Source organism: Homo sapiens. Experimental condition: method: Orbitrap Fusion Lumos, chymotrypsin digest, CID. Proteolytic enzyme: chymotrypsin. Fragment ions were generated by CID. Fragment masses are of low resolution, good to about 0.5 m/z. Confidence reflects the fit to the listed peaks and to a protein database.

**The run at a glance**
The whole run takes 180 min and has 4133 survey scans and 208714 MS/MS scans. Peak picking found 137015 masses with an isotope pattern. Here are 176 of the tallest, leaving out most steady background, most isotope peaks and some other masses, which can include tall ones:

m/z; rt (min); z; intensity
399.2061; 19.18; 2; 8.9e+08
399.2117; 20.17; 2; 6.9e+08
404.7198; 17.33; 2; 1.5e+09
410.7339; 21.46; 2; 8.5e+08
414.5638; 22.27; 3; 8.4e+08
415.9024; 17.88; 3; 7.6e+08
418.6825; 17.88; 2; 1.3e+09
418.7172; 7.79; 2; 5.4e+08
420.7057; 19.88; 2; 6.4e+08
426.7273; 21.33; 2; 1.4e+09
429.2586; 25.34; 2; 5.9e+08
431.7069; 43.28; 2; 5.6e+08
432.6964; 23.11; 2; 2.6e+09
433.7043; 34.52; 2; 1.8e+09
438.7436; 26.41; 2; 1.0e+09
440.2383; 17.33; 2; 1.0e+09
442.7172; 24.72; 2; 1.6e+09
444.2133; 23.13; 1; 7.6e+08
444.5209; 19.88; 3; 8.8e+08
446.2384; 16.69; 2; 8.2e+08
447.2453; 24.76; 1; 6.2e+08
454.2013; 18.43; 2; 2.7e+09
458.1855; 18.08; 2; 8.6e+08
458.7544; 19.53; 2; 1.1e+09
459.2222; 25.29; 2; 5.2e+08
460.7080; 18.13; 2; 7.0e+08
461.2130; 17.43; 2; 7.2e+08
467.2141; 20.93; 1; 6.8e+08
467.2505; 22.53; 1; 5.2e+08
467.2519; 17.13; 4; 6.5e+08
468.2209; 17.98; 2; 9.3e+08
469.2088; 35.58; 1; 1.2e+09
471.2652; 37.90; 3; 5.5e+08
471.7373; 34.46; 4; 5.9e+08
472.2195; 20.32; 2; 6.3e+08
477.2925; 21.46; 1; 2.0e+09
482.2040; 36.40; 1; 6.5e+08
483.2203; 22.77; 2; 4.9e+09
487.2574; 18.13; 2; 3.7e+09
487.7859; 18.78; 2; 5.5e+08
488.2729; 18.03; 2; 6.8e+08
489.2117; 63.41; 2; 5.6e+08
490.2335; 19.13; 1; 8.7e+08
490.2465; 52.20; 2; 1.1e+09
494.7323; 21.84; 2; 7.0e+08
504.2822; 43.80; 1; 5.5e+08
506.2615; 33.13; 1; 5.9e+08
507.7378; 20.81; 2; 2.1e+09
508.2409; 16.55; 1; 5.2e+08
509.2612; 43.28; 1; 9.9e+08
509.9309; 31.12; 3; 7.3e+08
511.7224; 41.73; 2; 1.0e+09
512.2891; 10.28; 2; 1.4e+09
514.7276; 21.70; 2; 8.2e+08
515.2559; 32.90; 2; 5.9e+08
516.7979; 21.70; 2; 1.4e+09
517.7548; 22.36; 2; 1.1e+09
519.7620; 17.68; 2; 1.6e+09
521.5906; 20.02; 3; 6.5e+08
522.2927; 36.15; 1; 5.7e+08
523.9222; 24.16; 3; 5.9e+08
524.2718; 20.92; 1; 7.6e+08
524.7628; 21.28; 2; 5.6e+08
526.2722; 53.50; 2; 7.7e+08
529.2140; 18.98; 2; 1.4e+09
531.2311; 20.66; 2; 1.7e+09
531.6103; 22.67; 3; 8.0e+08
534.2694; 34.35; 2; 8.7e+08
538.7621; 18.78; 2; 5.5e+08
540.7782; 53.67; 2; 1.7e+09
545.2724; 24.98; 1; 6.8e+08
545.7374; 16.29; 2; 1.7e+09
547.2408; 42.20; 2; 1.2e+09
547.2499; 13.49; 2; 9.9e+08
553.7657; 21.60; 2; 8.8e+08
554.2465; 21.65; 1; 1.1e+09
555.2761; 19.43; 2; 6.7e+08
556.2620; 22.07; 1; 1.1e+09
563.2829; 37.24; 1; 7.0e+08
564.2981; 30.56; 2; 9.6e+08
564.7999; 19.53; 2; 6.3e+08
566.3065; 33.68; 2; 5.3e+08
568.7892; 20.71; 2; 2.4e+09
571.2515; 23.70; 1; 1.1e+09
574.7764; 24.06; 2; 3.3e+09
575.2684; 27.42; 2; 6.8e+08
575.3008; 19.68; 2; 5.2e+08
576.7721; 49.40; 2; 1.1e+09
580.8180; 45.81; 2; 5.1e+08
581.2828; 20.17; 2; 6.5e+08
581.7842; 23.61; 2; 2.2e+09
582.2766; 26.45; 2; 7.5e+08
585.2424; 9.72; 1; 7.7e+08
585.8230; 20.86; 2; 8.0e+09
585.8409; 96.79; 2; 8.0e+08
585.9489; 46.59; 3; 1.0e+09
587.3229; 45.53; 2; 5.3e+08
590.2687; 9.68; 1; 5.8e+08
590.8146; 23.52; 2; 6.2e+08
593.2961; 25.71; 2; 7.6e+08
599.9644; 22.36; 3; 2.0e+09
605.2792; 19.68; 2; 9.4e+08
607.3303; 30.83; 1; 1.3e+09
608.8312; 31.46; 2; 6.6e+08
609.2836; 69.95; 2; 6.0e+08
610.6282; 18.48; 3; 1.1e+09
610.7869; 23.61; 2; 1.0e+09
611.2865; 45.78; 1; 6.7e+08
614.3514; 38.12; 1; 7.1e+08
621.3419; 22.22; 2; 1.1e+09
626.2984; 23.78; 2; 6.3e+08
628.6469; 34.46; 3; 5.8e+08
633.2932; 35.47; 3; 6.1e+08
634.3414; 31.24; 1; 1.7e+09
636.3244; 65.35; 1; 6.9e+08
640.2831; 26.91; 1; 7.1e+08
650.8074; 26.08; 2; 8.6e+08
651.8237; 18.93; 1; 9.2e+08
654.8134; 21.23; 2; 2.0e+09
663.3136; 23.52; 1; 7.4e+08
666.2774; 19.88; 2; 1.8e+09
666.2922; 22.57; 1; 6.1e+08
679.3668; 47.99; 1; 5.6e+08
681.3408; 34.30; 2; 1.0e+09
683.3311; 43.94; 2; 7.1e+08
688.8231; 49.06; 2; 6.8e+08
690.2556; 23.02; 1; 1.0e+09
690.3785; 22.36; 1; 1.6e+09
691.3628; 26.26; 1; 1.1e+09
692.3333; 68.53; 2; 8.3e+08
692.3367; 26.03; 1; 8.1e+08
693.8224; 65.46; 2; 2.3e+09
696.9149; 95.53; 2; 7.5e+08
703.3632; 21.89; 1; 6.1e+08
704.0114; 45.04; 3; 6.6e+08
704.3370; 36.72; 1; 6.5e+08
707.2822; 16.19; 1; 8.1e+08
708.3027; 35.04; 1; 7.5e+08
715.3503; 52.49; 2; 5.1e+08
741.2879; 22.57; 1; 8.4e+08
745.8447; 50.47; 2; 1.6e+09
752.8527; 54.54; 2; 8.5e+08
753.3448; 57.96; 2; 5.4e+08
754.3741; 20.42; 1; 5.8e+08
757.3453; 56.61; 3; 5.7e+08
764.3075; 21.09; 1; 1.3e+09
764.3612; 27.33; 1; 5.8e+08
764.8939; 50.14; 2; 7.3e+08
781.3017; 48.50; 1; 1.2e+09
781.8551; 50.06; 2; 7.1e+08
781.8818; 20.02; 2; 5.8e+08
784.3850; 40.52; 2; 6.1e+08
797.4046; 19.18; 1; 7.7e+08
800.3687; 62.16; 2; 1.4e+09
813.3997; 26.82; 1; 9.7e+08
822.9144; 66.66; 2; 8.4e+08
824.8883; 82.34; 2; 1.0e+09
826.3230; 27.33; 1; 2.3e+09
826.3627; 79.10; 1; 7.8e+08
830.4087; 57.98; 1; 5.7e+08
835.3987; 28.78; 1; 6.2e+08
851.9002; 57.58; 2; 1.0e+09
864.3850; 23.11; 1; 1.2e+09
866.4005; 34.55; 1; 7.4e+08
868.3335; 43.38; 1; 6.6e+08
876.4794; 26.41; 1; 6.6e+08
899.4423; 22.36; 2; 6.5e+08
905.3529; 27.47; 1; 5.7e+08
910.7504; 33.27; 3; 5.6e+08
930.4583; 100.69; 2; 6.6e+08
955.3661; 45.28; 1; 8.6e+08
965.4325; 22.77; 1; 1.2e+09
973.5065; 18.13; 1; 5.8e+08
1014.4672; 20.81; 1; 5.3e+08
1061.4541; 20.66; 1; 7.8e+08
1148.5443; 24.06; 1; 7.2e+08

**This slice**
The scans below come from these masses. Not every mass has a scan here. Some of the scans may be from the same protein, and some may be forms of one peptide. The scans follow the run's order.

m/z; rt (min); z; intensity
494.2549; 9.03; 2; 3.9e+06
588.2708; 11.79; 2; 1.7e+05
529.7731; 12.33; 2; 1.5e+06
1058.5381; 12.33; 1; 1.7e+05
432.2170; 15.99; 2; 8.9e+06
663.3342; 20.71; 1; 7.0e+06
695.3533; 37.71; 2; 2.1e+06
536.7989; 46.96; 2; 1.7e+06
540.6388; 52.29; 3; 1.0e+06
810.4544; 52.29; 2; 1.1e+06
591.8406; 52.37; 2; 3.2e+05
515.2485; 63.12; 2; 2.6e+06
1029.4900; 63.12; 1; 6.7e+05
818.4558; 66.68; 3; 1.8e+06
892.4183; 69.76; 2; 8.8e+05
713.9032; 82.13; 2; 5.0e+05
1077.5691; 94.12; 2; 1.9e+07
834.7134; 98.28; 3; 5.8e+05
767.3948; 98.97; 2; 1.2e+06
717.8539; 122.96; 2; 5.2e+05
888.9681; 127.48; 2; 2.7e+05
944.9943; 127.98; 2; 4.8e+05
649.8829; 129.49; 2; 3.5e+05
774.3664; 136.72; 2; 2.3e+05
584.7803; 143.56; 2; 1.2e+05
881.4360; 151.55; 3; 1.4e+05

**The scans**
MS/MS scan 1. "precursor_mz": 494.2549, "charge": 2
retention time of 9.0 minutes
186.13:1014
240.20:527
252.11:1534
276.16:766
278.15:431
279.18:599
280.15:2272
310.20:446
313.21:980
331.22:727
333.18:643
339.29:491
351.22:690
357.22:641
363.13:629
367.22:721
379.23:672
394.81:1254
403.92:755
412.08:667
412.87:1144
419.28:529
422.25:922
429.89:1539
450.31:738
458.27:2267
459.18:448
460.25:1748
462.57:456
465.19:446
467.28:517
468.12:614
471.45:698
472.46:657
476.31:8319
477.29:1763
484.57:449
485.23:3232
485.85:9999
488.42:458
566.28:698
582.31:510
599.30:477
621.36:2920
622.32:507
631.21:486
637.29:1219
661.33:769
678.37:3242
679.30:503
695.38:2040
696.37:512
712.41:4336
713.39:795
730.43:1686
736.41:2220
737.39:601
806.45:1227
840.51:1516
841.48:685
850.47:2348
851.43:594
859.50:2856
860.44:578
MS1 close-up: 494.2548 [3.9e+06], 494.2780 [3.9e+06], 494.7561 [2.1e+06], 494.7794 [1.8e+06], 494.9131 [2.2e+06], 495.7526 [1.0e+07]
First choice: HNVAAQGKY
Probability correct: 99%
Assignments: b5-NH3 476.31; b7 678.37; precursor-H2O++ 485.23; b6 621.36; y8 850.47; y7 736.41; b5-NH3 isotope 477.29; b2 252.11; b8 806.45; y6 637.29; b4 422.25; b7-NH3 661.33; y3 367.22; y5 566.28; b3 351.22; b3-H2O 333.18; y7 isotope 737.39; y8 isotope 851.43; b6 isotope 622.32; b7 isotope 679.30; y2 310.20

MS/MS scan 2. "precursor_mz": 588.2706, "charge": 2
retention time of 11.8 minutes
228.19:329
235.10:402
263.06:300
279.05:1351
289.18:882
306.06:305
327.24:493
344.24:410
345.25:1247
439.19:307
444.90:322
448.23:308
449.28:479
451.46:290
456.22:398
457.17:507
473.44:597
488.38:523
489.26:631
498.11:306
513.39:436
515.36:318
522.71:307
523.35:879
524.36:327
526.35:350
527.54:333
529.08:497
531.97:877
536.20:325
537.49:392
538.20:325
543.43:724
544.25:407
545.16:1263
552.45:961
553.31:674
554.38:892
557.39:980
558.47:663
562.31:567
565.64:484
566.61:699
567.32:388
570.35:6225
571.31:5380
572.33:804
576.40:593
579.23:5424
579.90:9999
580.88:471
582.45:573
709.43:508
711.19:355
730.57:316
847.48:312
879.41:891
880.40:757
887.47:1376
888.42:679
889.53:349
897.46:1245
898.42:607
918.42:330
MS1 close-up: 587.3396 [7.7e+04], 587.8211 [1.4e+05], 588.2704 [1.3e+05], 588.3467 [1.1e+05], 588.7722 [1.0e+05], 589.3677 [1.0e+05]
First choice: EQTSGKEHPY
Probability correct: 85%
Assignments: precursor-H2O++ 579.23; y2 279.05; y4 545.16; b8 897.46; b8-H2O 879.41; b8 isotope 898.42; y8 918.42

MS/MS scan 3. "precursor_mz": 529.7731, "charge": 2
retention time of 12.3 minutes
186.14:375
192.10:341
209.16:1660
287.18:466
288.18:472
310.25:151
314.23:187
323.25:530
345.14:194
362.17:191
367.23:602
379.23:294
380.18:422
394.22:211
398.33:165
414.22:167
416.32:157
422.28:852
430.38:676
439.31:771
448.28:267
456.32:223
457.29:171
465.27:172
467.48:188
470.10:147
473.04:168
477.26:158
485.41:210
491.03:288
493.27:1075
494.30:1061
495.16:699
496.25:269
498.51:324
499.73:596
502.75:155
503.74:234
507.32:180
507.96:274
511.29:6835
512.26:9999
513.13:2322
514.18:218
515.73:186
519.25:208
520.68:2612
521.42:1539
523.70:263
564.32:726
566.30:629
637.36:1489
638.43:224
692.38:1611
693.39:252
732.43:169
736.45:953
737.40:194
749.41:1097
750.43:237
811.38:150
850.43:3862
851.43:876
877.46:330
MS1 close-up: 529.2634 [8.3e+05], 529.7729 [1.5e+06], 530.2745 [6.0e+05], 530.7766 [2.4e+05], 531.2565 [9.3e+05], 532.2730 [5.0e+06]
Compared with scan 1, this peptide measures about 71.04 Da heavier. Shared peaks include scan 1's y2, y3, y5, y6, y7 and y8. Moved by the same mass: that scan's b2 to 323.25 (b3 here), b3 to 422.28 (b4 here), b4 to 493.27 (b5 here), b6 to 692.38 (b7 here), b7 to 749.41 (b8 here).
First choice: AHNVAAQGKY
Probability correct: 99%
Assignments: y8 850.43; precursor-H2O++ 520.68; b2 209.16; b7 692.38; y6 637.36; b8 749.41; b5 493.27; y7 736.45; y8 isotope 851.43; b4 422.28; b6 564.32; y5 566.30; y3 367.23; b3 323.25; b9 877.46; b7 isotope 693.39; b8 isotope 750.43; y6 isotope 638.43; a4 394.22; y7 isotope 737.40; y2 310.25

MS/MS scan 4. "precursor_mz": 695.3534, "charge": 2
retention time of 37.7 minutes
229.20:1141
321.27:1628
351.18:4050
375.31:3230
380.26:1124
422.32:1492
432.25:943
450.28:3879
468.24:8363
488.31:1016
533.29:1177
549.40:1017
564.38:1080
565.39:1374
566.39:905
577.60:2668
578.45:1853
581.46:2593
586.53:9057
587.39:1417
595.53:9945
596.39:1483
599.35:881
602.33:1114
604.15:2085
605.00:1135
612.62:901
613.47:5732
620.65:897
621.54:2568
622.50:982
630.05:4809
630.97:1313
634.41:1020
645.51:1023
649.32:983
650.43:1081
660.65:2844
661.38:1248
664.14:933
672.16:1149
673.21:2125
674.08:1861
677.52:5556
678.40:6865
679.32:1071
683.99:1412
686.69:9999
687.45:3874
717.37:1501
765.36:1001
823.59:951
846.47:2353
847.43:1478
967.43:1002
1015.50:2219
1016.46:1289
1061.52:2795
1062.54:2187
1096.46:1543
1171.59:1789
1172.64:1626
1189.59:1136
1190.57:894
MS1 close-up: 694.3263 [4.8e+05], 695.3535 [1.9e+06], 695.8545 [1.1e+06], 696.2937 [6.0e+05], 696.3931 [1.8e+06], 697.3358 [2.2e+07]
First choice: TVQSQEDNLRSL
Probability correct: 99%
Assignments: precursor-H2O++ 686.69; y10++ 595.53; b10++ or y10-H2O++ 586.53; b11++ 630.05; y3 375.31; y9 1061.52; y7 846.47; b9 1015.50; y9 isotope 1062.54; b6 673.21; b10 1171.59; b10 isotope 1172.64; y6 717.37; y7 isotope 847.43; b9 isotope 1016.46; y10 1189.59; y5 602.33; y4 488.31; y10 isotope 1190.57

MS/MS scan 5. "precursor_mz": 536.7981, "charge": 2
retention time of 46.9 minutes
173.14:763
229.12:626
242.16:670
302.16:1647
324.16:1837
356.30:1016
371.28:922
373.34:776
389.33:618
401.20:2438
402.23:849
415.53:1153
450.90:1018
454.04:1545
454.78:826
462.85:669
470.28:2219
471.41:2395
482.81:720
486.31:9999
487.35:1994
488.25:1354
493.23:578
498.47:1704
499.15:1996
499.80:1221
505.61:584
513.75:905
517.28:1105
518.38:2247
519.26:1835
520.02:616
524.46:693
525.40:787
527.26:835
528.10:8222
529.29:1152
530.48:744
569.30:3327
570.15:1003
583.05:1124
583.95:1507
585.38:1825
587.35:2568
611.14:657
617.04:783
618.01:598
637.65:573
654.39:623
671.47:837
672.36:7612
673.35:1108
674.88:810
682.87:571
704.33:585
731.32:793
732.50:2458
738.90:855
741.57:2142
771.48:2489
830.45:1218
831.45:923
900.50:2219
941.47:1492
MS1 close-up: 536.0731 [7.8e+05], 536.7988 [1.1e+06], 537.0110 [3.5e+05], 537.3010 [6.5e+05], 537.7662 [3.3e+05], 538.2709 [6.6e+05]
First choice: TAEVSVPKEL
Probability correct: 99%
Assignments: y4 486.31; precursor-H2O++ 528.10; y6 672.36; b6-H2O 569.30; b6 587.35; y7 771.48; b4 401.20; b5-H2O 470.28; y8 900.50; y4 isotope 487.35; y5 585.38; b3 302.16; b9 941.47; y6 isotope 673.35; y8++ 450.90; b6-H2O isotope 570.15; y3-H2O 371.28; b4 isotope 402.23; a4 373.34; b2 173.14; y6-H2O 654.39; y3 389.33

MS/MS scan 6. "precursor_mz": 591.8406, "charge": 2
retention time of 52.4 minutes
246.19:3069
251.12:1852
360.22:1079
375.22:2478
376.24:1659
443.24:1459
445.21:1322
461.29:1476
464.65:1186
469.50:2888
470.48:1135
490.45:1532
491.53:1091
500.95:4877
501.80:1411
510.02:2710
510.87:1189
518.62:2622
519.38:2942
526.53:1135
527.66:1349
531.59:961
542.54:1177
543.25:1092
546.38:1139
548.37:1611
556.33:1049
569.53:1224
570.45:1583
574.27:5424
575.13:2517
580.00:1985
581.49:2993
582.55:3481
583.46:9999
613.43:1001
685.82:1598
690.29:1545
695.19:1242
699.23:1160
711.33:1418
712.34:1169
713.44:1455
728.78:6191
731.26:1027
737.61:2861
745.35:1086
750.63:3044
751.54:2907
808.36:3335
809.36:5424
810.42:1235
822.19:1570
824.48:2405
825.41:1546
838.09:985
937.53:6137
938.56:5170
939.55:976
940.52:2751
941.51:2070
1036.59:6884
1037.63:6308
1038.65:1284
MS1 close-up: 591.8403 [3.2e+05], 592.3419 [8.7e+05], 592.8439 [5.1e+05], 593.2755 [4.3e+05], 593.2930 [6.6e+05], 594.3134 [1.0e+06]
First choice: NKPIEEIIVQ
Probability correct: 99%
Assignments: b9 1036.59; b8 937.53; precursor-H2O++ 582.55; y2 246.19; y8 940.52; b7 824.48; y8 isotope 941.51; b7 isotope 825.41; b6 711.33

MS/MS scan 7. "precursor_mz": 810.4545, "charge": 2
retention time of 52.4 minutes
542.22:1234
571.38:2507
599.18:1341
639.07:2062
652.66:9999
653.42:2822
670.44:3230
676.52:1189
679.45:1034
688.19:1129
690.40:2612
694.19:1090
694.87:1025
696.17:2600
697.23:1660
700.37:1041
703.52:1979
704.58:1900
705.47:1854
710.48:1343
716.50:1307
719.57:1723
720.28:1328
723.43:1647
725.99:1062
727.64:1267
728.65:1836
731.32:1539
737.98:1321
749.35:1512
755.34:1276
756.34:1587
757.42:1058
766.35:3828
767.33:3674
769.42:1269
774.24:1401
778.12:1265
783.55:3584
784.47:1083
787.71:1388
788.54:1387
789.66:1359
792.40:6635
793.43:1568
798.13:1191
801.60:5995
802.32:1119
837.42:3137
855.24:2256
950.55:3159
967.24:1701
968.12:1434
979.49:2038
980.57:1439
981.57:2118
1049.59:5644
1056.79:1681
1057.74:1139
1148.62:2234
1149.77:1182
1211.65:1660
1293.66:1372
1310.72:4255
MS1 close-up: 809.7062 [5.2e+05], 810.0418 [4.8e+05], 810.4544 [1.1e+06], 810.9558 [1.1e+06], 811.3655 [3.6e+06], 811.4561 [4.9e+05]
First choice: TIEKVVINGQEVKY
Probability correct: 99%
Assignments: precursor-H2O++ 801.60; y9 1049.59; b12 1310.72; b7 783.55; b6 670.44; y8 950.55; y7 837.42; b5 571.38; y10 1148.62; y11++ 639.07; y12++ 703.52; b11 1211.65; y6 723.43; y10 isotope 1149.77; b7 isotope 784.47

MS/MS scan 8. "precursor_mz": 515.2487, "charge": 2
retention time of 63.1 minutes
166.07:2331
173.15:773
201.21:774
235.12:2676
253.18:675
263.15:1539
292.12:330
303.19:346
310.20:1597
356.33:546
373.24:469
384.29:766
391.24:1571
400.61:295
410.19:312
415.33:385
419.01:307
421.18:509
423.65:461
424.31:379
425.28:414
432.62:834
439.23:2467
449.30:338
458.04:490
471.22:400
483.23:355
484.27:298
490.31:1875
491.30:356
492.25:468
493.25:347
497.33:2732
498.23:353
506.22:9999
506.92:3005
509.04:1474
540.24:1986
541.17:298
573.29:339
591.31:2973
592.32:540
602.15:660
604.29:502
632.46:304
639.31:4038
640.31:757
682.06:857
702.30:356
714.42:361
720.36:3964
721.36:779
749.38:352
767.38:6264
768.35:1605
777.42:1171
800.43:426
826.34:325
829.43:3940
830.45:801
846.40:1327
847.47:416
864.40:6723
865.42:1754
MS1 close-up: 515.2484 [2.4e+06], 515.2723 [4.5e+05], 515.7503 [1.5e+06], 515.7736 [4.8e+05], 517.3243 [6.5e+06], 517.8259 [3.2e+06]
First choice: DFKVTEGSF
Probability correct: 99%
Assignments: precursor-H2O++ 506.22; b8 864.40; y7 767.38; y6 639.31; b6 720.36; b5 591.31; a2 or y2-H2O 235.12; y4 439.23; y1 166.07; y5 540.24; b4 490.31; b8 isotope 865.42; y7 isotope 768.35; y3 310.20; b3 391.24; b2 263.15; b8-H2O 846.40; b7 777.42; b6 isotope 721.36; y6 isotope 640.31; y2 253.18; b5 isotope 592.32; y4-H2O 421.18; b3-H2O 373.24; b4 isotope 491.30; b6-H2O 702.30; b5-H2O 573.29; y3-H2O 292.12; y5 isotope 541.17

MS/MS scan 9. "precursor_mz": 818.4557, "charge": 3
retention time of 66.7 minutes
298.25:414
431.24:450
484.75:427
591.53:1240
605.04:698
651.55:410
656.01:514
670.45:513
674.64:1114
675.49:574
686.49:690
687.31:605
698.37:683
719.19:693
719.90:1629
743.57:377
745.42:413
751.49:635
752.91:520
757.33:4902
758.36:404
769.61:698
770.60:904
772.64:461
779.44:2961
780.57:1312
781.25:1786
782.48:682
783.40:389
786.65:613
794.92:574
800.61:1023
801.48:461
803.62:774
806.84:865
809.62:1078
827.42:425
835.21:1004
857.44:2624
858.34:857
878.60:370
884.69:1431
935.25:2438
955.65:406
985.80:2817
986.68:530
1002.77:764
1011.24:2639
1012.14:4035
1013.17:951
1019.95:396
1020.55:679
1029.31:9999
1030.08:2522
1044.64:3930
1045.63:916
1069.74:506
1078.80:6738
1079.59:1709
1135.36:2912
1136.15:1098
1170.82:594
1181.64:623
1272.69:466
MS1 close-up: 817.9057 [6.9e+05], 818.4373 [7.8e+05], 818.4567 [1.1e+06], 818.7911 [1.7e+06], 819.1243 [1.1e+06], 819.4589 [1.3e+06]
First choice: IAIVSTTVETKEPEKEIRPALE
Probability correct: 99%
Assignments: y18++ 1029.31; y19++ 1078.80; y20+++ 757.33; y20++ 1135.36; y17++ 985.80; b17++ or y16++ 935.25; y12++ 719.90; y15++ 884.69; y10++ 591.53; y14++ 835.21; y13++ 770.60; b7 686.49; y6 698.37; y10 1181.64; y21++ 1170.82; y11++ 656.01; b12 1272.69; y7 827.42; b3 298.25; y8 955.65; b16++ 878.60

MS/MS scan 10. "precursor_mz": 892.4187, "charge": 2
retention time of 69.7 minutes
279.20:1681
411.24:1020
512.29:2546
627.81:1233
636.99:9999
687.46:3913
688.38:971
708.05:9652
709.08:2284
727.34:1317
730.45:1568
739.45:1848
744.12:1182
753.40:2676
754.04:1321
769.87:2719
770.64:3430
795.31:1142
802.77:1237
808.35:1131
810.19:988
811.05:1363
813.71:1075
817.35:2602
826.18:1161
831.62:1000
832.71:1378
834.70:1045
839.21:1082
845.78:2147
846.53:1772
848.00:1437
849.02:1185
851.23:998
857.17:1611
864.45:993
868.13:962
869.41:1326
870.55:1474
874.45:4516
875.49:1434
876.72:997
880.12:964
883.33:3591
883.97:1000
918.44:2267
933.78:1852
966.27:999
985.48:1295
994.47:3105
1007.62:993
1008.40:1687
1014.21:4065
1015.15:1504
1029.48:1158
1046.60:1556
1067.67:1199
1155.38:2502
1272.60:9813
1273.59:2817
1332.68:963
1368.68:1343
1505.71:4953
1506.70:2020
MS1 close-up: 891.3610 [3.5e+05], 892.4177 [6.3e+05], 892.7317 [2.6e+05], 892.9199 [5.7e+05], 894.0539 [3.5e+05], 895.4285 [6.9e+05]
Against scan 2, the neutral mass is about 608.30 Da heavier. Recurring here: that scan's y2 and y8. Moved by the same mass: that scan's b8 to 1505.71 (b13 here).
First choice: [Gln->pyro-Glu]-QWLTPEQTSGKEHPY
Probability correct: 99%
Assignments: y11++ 636.99; y11 1272.60; b13 1505.71; y12++ 687.46; precursor-H2O++ 883.33; y11 isotope 1273.59; b13++ 753.40; y7 817.35; b4 512.29; y8 918.44; b13 isotope 1506.70; y2 279.20; y6 730.45; y9 1046.60; b12 1368.68; y9-NH3 1029.48; b3 411.24

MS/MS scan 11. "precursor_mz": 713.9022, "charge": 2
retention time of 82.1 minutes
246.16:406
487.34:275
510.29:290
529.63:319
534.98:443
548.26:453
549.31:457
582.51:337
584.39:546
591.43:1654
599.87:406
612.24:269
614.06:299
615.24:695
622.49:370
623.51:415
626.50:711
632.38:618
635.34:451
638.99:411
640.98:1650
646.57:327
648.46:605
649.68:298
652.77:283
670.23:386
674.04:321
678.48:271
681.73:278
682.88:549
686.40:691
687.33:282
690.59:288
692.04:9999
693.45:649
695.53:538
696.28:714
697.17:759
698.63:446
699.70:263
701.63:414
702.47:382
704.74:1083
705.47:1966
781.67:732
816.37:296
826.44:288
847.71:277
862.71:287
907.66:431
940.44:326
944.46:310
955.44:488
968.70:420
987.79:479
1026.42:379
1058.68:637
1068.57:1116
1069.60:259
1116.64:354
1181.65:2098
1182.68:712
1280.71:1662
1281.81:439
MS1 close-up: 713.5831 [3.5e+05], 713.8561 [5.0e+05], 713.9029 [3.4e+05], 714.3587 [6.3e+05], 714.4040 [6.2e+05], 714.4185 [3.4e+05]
Compared with scan 6, this peptide measures about 244.12 Da heavier. Recurring here: that scan's y2 and y8. Shifted by that mass: that scan's b6 to 955.44 (b8 here), b8 to 1181.65 (b10 here), b9 to 1280.71 (b11 here).
First choice: MLNKPIEEIIVQ
Probability correct: 99%
Assignments: b10 1181.65; b11 1280.71; b10++ 591.43; b11++ 640.98; b9 or y9 1068.57; precursor-H2O++ 704.74; y11++ 648.46; b8 955.44; b11 isotope 1281.81; y2 246.16; y8 940.44; b4 487.34

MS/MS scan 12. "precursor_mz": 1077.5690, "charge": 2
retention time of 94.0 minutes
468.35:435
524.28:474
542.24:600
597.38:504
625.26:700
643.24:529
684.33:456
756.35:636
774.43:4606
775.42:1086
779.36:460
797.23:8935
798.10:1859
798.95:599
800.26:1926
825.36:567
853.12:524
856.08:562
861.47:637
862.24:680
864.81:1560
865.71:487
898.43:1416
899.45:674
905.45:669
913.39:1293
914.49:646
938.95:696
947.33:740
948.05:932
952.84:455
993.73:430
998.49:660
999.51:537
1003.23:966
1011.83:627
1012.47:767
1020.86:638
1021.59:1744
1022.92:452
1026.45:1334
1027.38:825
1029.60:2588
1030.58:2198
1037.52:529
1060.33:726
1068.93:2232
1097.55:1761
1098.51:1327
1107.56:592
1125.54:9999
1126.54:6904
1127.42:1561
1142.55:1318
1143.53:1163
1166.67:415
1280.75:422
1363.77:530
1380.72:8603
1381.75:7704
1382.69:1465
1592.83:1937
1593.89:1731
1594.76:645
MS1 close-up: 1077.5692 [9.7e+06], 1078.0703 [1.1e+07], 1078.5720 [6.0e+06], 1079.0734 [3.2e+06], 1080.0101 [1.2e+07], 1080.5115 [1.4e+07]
First choice: unidentified

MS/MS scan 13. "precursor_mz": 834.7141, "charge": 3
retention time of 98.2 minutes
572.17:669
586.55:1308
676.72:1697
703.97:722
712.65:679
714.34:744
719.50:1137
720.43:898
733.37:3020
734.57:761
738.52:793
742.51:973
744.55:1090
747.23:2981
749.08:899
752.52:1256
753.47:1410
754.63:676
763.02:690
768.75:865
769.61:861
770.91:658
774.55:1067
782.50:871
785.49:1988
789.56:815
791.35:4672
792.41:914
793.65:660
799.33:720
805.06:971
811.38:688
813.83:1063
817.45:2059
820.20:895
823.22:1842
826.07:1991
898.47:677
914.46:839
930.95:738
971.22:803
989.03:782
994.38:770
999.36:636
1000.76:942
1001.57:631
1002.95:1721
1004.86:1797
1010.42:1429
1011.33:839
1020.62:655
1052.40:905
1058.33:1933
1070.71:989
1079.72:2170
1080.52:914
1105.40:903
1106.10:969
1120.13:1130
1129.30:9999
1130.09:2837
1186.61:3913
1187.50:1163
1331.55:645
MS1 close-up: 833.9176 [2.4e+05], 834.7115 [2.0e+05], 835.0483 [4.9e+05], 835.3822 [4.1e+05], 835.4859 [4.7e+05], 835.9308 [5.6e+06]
First choice: no confident match

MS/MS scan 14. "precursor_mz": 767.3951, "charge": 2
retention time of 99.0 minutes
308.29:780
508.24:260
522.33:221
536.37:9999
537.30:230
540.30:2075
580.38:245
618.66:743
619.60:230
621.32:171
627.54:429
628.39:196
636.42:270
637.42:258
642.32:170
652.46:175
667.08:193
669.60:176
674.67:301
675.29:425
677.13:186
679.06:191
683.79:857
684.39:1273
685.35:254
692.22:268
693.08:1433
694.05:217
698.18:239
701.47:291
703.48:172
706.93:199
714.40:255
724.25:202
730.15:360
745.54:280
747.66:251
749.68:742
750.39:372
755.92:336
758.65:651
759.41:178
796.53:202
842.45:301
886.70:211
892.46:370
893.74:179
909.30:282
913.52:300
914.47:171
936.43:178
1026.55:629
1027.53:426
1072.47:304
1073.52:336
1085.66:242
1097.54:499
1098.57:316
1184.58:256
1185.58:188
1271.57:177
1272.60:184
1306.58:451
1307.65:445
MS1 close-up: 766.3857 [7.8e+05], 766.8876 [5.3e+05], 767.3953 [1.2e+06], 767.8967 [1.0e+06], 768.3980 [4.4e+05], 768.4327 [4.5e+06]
First choice: KVPSTEAEALASSLM
Probability correct: 99%
Assignments: b11-H2O++ 540.30; b14++ 693.08; b14-H2O++ 683.79; b3-NH3 308.29; b10 1026.55; b11 1097.54; y13 1306.58; y13 isotope 1307.65; b10 isotope 1027.53; y9 892.46; b11 isotope 1098.57; b8 842.45; b9 913.52; y5 508.24; b12 1184.58; b12 isotope 1185.58; b9 isotope 914.47; y6 621.32; b6 642.32

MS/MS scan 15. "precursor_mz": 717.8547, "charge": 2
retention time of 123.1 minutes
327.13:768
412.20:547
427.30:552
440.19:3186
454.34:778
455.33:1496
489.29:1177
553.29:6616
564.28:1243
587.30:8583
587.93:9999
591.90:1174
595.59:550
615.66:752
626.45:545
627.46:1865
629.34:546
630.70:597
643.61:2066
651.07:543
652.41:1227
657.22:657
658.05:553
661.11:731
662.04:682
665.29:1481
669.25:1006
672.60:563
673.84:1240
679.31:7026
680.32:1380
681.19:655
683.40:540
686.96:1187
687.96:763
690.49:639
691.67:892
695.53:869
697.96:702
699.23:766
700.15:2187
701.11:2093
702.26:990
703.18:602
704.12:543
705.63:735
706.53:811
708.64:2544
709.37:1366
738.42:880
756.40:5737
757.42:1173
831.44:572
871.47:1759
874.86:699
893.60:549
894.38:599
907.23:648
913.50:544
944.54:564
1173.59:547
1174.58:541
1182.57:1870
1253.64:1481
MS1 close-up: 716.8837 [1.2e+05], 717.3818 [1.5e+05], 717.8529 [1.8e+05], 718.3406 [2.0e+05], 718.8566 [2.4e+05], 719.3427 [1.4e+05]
First choice: VVDLTDIDPDVAY
Probability correct: 99%
Assignments: y6 679.31; b7 756.40; b11 1182.57; b8 871.47; b12 1253.64; y6 isotope 680.32; y5 564.28; b7 isotope 757.42; b7-H2O 738.42; b4 427.30

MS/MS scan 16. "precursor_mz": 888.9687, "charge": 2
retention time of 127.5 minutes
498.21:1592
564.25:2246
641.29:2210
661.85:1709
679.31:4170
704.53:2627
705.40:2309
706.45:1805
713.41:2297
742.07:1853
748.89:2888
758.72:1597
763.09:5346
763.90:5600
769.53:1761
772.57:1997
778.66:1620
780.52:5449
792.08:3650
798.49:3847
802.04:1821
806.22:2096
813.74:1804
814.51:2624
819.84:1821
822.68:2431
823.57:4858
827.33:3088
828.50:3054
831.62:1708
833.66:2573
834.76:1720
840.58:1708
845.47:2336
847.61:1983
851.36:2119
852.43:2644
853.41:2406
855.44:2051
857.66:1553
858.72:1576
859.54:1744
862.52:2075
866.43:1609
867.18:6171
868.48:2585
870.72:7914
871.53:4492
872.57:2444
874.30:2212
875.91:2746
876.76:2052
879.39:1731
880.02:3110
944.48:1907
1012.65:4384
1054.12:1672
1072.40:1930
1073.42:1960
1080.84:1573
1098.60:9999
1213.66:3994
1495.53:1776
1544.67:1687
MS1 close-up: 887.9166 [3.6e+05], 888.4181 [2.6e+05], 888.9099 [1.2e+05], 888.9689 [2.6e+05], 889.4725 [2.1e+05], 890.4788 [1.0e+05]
Against scan 15, this peptide measures about 342.23 Da heavier. Shared peaks include that scan's y5 and y6. Moved by the same mass: scan 15's b4 to 769.53 (b7 here), b7 to 1098.60 (b10 here), b8 to 1213.66 (b11 here).
First choice: TKLVVDLTDIDPDVAY
Probability correct: 99%
Assignments: b10 1098.60; b14++ 763.09; y6 679.31; b11 1213.66; b15++ 798.49; precursor-H2O++ 880.02; b8-H2O 852.43; b13++ 713.41; y5 564.25; b7 769.53

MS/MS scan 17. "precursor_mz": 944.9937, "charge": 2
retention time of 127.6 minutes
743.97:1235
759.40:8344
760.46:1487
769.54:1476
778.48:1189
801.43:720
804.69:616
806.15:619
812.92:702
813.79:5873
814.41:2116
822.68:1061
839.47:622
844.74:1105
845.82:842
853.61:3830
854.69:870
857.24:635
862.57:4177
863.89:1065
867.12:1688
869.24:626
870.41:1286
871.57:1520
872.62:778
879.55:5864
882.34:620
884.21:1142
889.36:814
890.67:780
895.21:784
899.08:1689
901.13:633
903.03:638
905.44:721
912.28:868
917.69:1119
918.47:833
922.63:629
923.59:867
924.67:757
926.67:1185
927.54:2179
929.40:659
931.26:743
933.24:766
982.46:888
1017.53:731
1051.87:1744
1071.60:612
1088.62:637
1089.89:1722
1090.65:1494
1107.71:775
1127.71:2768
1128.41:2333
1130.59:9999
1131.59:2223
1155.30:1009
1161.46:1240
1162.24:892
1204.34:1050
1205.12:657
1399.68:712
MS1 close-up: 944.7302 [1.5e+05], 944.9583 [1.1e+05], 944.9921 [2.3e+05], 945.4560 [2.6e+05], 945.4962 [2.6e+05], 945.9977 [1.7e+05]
First choice: RVSFPVDSELPPNVSVF
Probability correct: 90%
Assignments: b10 1130.59; y7 759.40; b16++ 862.57; b10 isotope 1131.59; y7 isotope 760.46; b8-H2O 870.41; b9 1017.53; b7 801.43; y13 1399.68; y10 1088.62; y10-NH3 1071.60

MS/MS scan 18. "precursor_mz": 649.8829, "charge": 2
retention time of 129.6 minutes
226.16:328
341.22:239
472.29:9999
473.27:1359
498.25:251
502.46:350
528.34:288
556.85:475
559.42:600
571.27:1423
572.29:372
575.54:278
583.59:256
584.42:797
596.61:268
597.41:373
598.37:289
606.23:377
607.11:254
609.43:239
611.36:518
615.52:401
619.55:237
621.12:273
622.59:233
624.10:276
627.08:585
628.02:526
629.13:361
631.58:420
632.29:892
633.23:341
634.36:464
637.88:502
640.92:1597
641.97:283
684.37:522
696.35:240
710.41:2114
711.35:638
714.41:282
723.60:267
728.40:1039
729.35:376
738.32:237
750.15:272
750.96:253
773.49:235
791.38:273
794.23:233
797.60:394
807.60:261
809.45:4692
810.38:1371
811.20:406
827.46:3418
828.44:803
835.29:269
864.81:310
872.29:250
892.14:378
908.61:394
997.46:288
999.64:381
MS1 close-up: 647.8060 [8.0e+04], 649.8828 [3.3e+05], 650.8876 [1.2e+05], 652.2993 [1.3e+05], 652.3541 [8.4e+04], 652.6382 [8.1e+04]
First choice: VSISDLLVPKDL
Probability correct: 99%
Assignments: y4 472.29; b8-H2O 809.45; b8 827.46; b7-H2O 710.41; precursor-H2O++ 640.92; y5 571.27; b8-H2O isotope 810.38; y4 isotope 473.27; b7 728.40; b8 isotope 828.44; b7-H2O isotope 711.35; y6 684.37; y9 999.64; b7 isotope 729.35; y5 isotope 572.29

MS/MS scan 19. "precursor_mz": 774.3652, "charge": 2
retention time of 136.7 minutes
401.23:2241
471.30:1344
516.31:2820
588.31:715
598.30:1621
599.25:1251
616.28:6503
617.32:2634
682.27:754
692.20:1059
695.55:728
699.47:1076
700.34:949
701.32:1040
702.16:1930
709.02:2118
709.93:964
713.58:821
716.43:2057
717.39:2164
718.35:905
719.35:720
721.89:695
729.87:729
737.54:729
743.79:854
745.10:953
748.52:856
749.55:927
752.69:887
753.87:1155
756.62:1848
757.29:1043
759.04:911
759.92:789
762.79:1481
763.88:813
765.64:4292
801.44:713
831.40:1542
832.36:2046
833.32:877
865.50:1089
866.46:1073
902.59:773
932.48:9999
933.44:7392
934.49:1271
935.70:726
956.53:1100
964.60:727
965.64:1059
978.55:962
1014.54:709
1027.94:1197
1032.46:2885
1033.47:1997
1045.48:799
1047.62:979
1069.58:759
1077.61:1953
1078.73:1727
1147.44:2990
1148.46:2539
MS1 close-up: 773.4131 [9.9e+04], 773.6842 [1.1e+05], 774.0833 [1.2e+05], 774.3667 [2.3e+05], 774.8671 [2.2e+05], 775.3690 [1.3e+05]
First choice: SWN[Deamidated]NITDSLDPATL
Probability correct: 65%
Next best: SWNN[Deamidated]ITDSLDPATL [20%]
Assignments (first sequence): y9 932.48; y9 isotope 933.44; b5 616.28; precursor-H2O++ 765.64; b10 1147.44; b9 1032.46; y5 516.31; b5 isotope 617.32; b10 isotope 1148.46; y4 401.23; b6 717.39; y7 716.43; b7 832.36; b9 isotope 1033.47; b5-H2O 598.30; y8 831.40; b6 isotope 718.35; b7 isotope 833.32; y10 1045.48; a5 588.31; b9-H2O 1014.54

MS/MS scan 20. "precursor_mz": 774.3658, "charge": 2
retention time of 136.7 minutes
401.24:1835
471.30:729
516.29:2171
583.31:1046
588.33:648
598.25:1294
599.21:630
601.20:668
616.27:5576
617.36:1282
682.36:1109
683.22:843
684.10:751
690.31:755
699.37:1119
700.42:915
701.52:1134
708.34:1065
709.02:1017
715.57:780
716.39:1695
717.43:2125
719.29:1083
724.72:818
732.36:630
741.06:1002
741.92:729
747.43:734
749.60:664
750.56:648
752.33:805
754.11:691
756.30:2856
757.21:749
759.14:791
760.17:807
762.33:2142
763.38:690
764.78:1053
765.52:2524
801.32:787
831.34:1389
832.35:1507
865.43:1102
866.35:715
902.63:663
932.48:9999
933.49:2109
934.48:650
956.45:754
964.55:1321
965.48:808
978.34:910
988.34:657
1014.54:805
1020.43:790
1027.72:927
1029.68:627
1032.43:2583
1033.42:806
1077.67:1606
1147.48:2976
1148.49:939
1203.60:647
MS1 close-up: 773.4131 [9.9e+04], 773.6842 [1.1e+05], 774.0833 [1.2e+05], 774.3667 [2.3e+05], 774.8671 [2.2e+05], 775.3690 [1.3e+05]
First choice: SWN[Deamidated]NITDSLDPATL
Probability correct: 65%
Next best: SWNN[Deamidated]ITDSLDPATL [20%]
Assignments (first sequence): y9 932.48; b5 616.27; b10 1147.48; b9 1032.43; precursor-H2O++ 765.52; y5 516.29; b6 717.43; y9 isotope 933.49; y4 401.24; y7 716.39; b7 832.35; y8 831.34; b5-H2O 598.25; b5 isotope 617.36; b6-H2O 699.37; b10 isotope 1148.49; b9 isotope 1033.42; b9-H2O 1014.54; a5 588.33

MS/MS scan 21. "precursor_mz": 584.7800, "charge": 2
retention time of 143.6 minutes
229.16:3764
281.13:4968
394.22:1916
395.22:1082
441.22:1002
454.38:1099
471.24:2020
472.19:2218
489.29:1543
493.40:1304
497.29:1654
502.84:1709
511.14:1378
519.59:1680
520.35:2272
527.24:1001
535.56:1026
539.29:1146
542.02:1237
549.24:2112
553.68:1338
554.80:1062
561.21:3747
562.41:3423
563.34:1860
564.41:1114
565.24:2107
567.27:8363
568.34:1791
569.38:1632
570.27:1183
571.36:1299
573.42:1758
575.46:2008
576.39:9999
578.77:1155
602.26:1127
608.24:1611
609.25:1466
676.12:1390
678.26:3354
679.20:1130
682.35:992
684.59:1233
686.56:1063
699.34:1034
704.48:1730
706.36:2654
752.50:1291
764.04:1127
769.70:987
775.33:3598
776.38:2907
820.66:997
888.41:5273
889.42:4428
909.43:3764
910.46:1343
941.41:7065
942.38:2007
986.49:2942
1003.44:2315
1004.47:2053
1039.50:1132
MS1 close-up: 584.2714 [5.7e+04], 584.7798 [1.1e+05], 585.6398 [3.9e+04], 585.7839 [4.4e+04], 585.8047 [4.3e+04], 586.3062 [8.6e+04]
First choice: FDLGQDVIDF
Probability correct: 99%
Assignments: b8 888.41; y2 281.13; b5 561.21; b7 775.33; b9 1003.44; y3 394.22; y5 608.24

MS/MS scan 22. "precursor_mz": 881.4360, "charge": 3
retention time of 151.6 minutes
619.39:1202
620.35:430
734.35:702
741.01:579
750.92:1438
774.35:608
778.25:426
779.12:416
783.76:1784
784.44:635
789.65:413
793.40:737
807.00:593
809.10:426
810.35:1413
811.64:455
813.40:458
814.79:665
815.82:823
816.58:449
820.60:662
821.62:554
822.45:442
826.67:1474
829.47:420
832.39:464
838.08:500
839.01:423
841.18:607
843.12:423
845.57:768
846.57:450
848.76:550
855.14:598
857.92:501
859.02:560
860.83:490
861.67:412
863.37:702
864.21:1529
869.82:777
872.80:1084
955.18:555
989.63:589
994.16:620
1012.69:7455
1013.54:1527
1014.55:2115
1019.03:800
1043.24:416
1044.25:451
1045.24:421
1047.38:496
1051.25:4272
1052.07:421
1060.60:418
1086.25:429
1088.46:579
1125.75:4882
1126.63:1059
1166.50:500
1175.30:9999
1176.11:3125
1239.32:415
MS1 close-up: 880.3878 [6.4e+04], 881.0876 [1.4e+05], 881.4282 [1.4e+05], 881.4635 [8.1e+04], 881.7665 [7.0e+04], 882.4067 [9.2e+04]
First choice: DEKDPRTFEGIDPKKTTMRDVY picked at isotope +1
Probability correct: 50%
Assignments: b10 1175.30; b10 isotope 1176.11; b13++ 750.92; y6 784.44; b8 989.63

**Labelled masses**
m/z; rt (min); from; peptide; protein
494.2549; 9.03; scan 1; HNVAAQGKY; GDI2 (or a close relative)
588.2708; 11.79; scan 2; EQTSGKEHPY; LTA4H
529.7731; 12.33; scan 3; AHNVAAQGKY; GDI2 (or a close relative)
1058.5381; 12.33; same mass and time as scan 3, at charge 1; AHNVAAQGKY; GDI2 (or a close relative)
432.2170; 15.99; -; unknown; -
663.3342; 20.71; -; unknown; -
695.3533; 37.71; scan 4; TVQSQEDNLRSL; LTA4H
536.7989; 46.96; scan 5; TAEVSVPKEL; LTA4H
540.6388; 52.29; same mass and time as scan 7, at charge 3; TIEKVVINGQEVKY; LTA4H
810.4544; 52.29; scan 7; TIEKVVINGQEVKY; LTA4H
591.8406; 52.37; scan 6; NKPIEEIIVQ; GDI2
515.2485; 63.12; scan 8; DFKVTEGSF; GDI2
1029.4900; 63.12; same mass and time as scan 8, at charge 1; DFKVTEGSF; GDI2
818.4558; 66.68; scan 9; IAIVSTTVETKEPEKEIRPALE; GDI2
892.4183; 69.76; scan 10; [Gln->pyro-Glu]-QWLTPEQTSGKEHPY; LTA4H
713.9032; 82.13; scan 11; MLNKPIEEIIVQ; GDI2
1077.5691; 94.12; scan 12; unknown; -
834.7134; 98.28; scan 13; unknown; -
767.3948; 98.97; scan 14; KVPSTEAEALASSLM; GDI2
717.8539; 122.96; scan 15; VVDLTDIDPDVAY; LTA4H
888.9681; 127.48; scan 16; TKLVVDLTDIDPDVAY; LTA4H
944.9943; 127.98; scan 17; RVSFPVDSELPPNVSVF; -
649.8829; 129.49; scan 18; VSISDLLVPKDL; GDI2
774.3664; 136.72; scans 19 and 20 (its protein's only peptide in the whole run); SWN[Deamidated]NITDSLDPATL (site uncertain); GLMP (rests on one peptide)
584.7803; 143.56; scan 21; FDLGQDVIDF; GDI2 (or a close relative)
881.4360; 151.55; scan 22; DEKDPRTFEGIDPKKTTMRDVY picked at isotope +1 (uncertain); GDI2, if the peptide is right

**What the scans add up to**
- Scans 1, 3, 6, 8, 9, 11, 14, 18 and 21: 9 peptides of Rab GDP dissociation inhibitor beta (GDI2, P50395). These scans cover residues 101-109, 118-132, 175-184, 250-261, 340-371 and 381-392 of its 445 residues. 3 of the peptides could also come from a close relative. Scan 22 may belong here too.
- Scans 2, 4, 5, 7, 10, 15 and 16: 7 peptides of Leukotriene A-4 hydrolase (LTA4H, P09960). These scans cover residues 42-53, 61-74, 117-131, 158-167 and 364-379 of its 611 residues.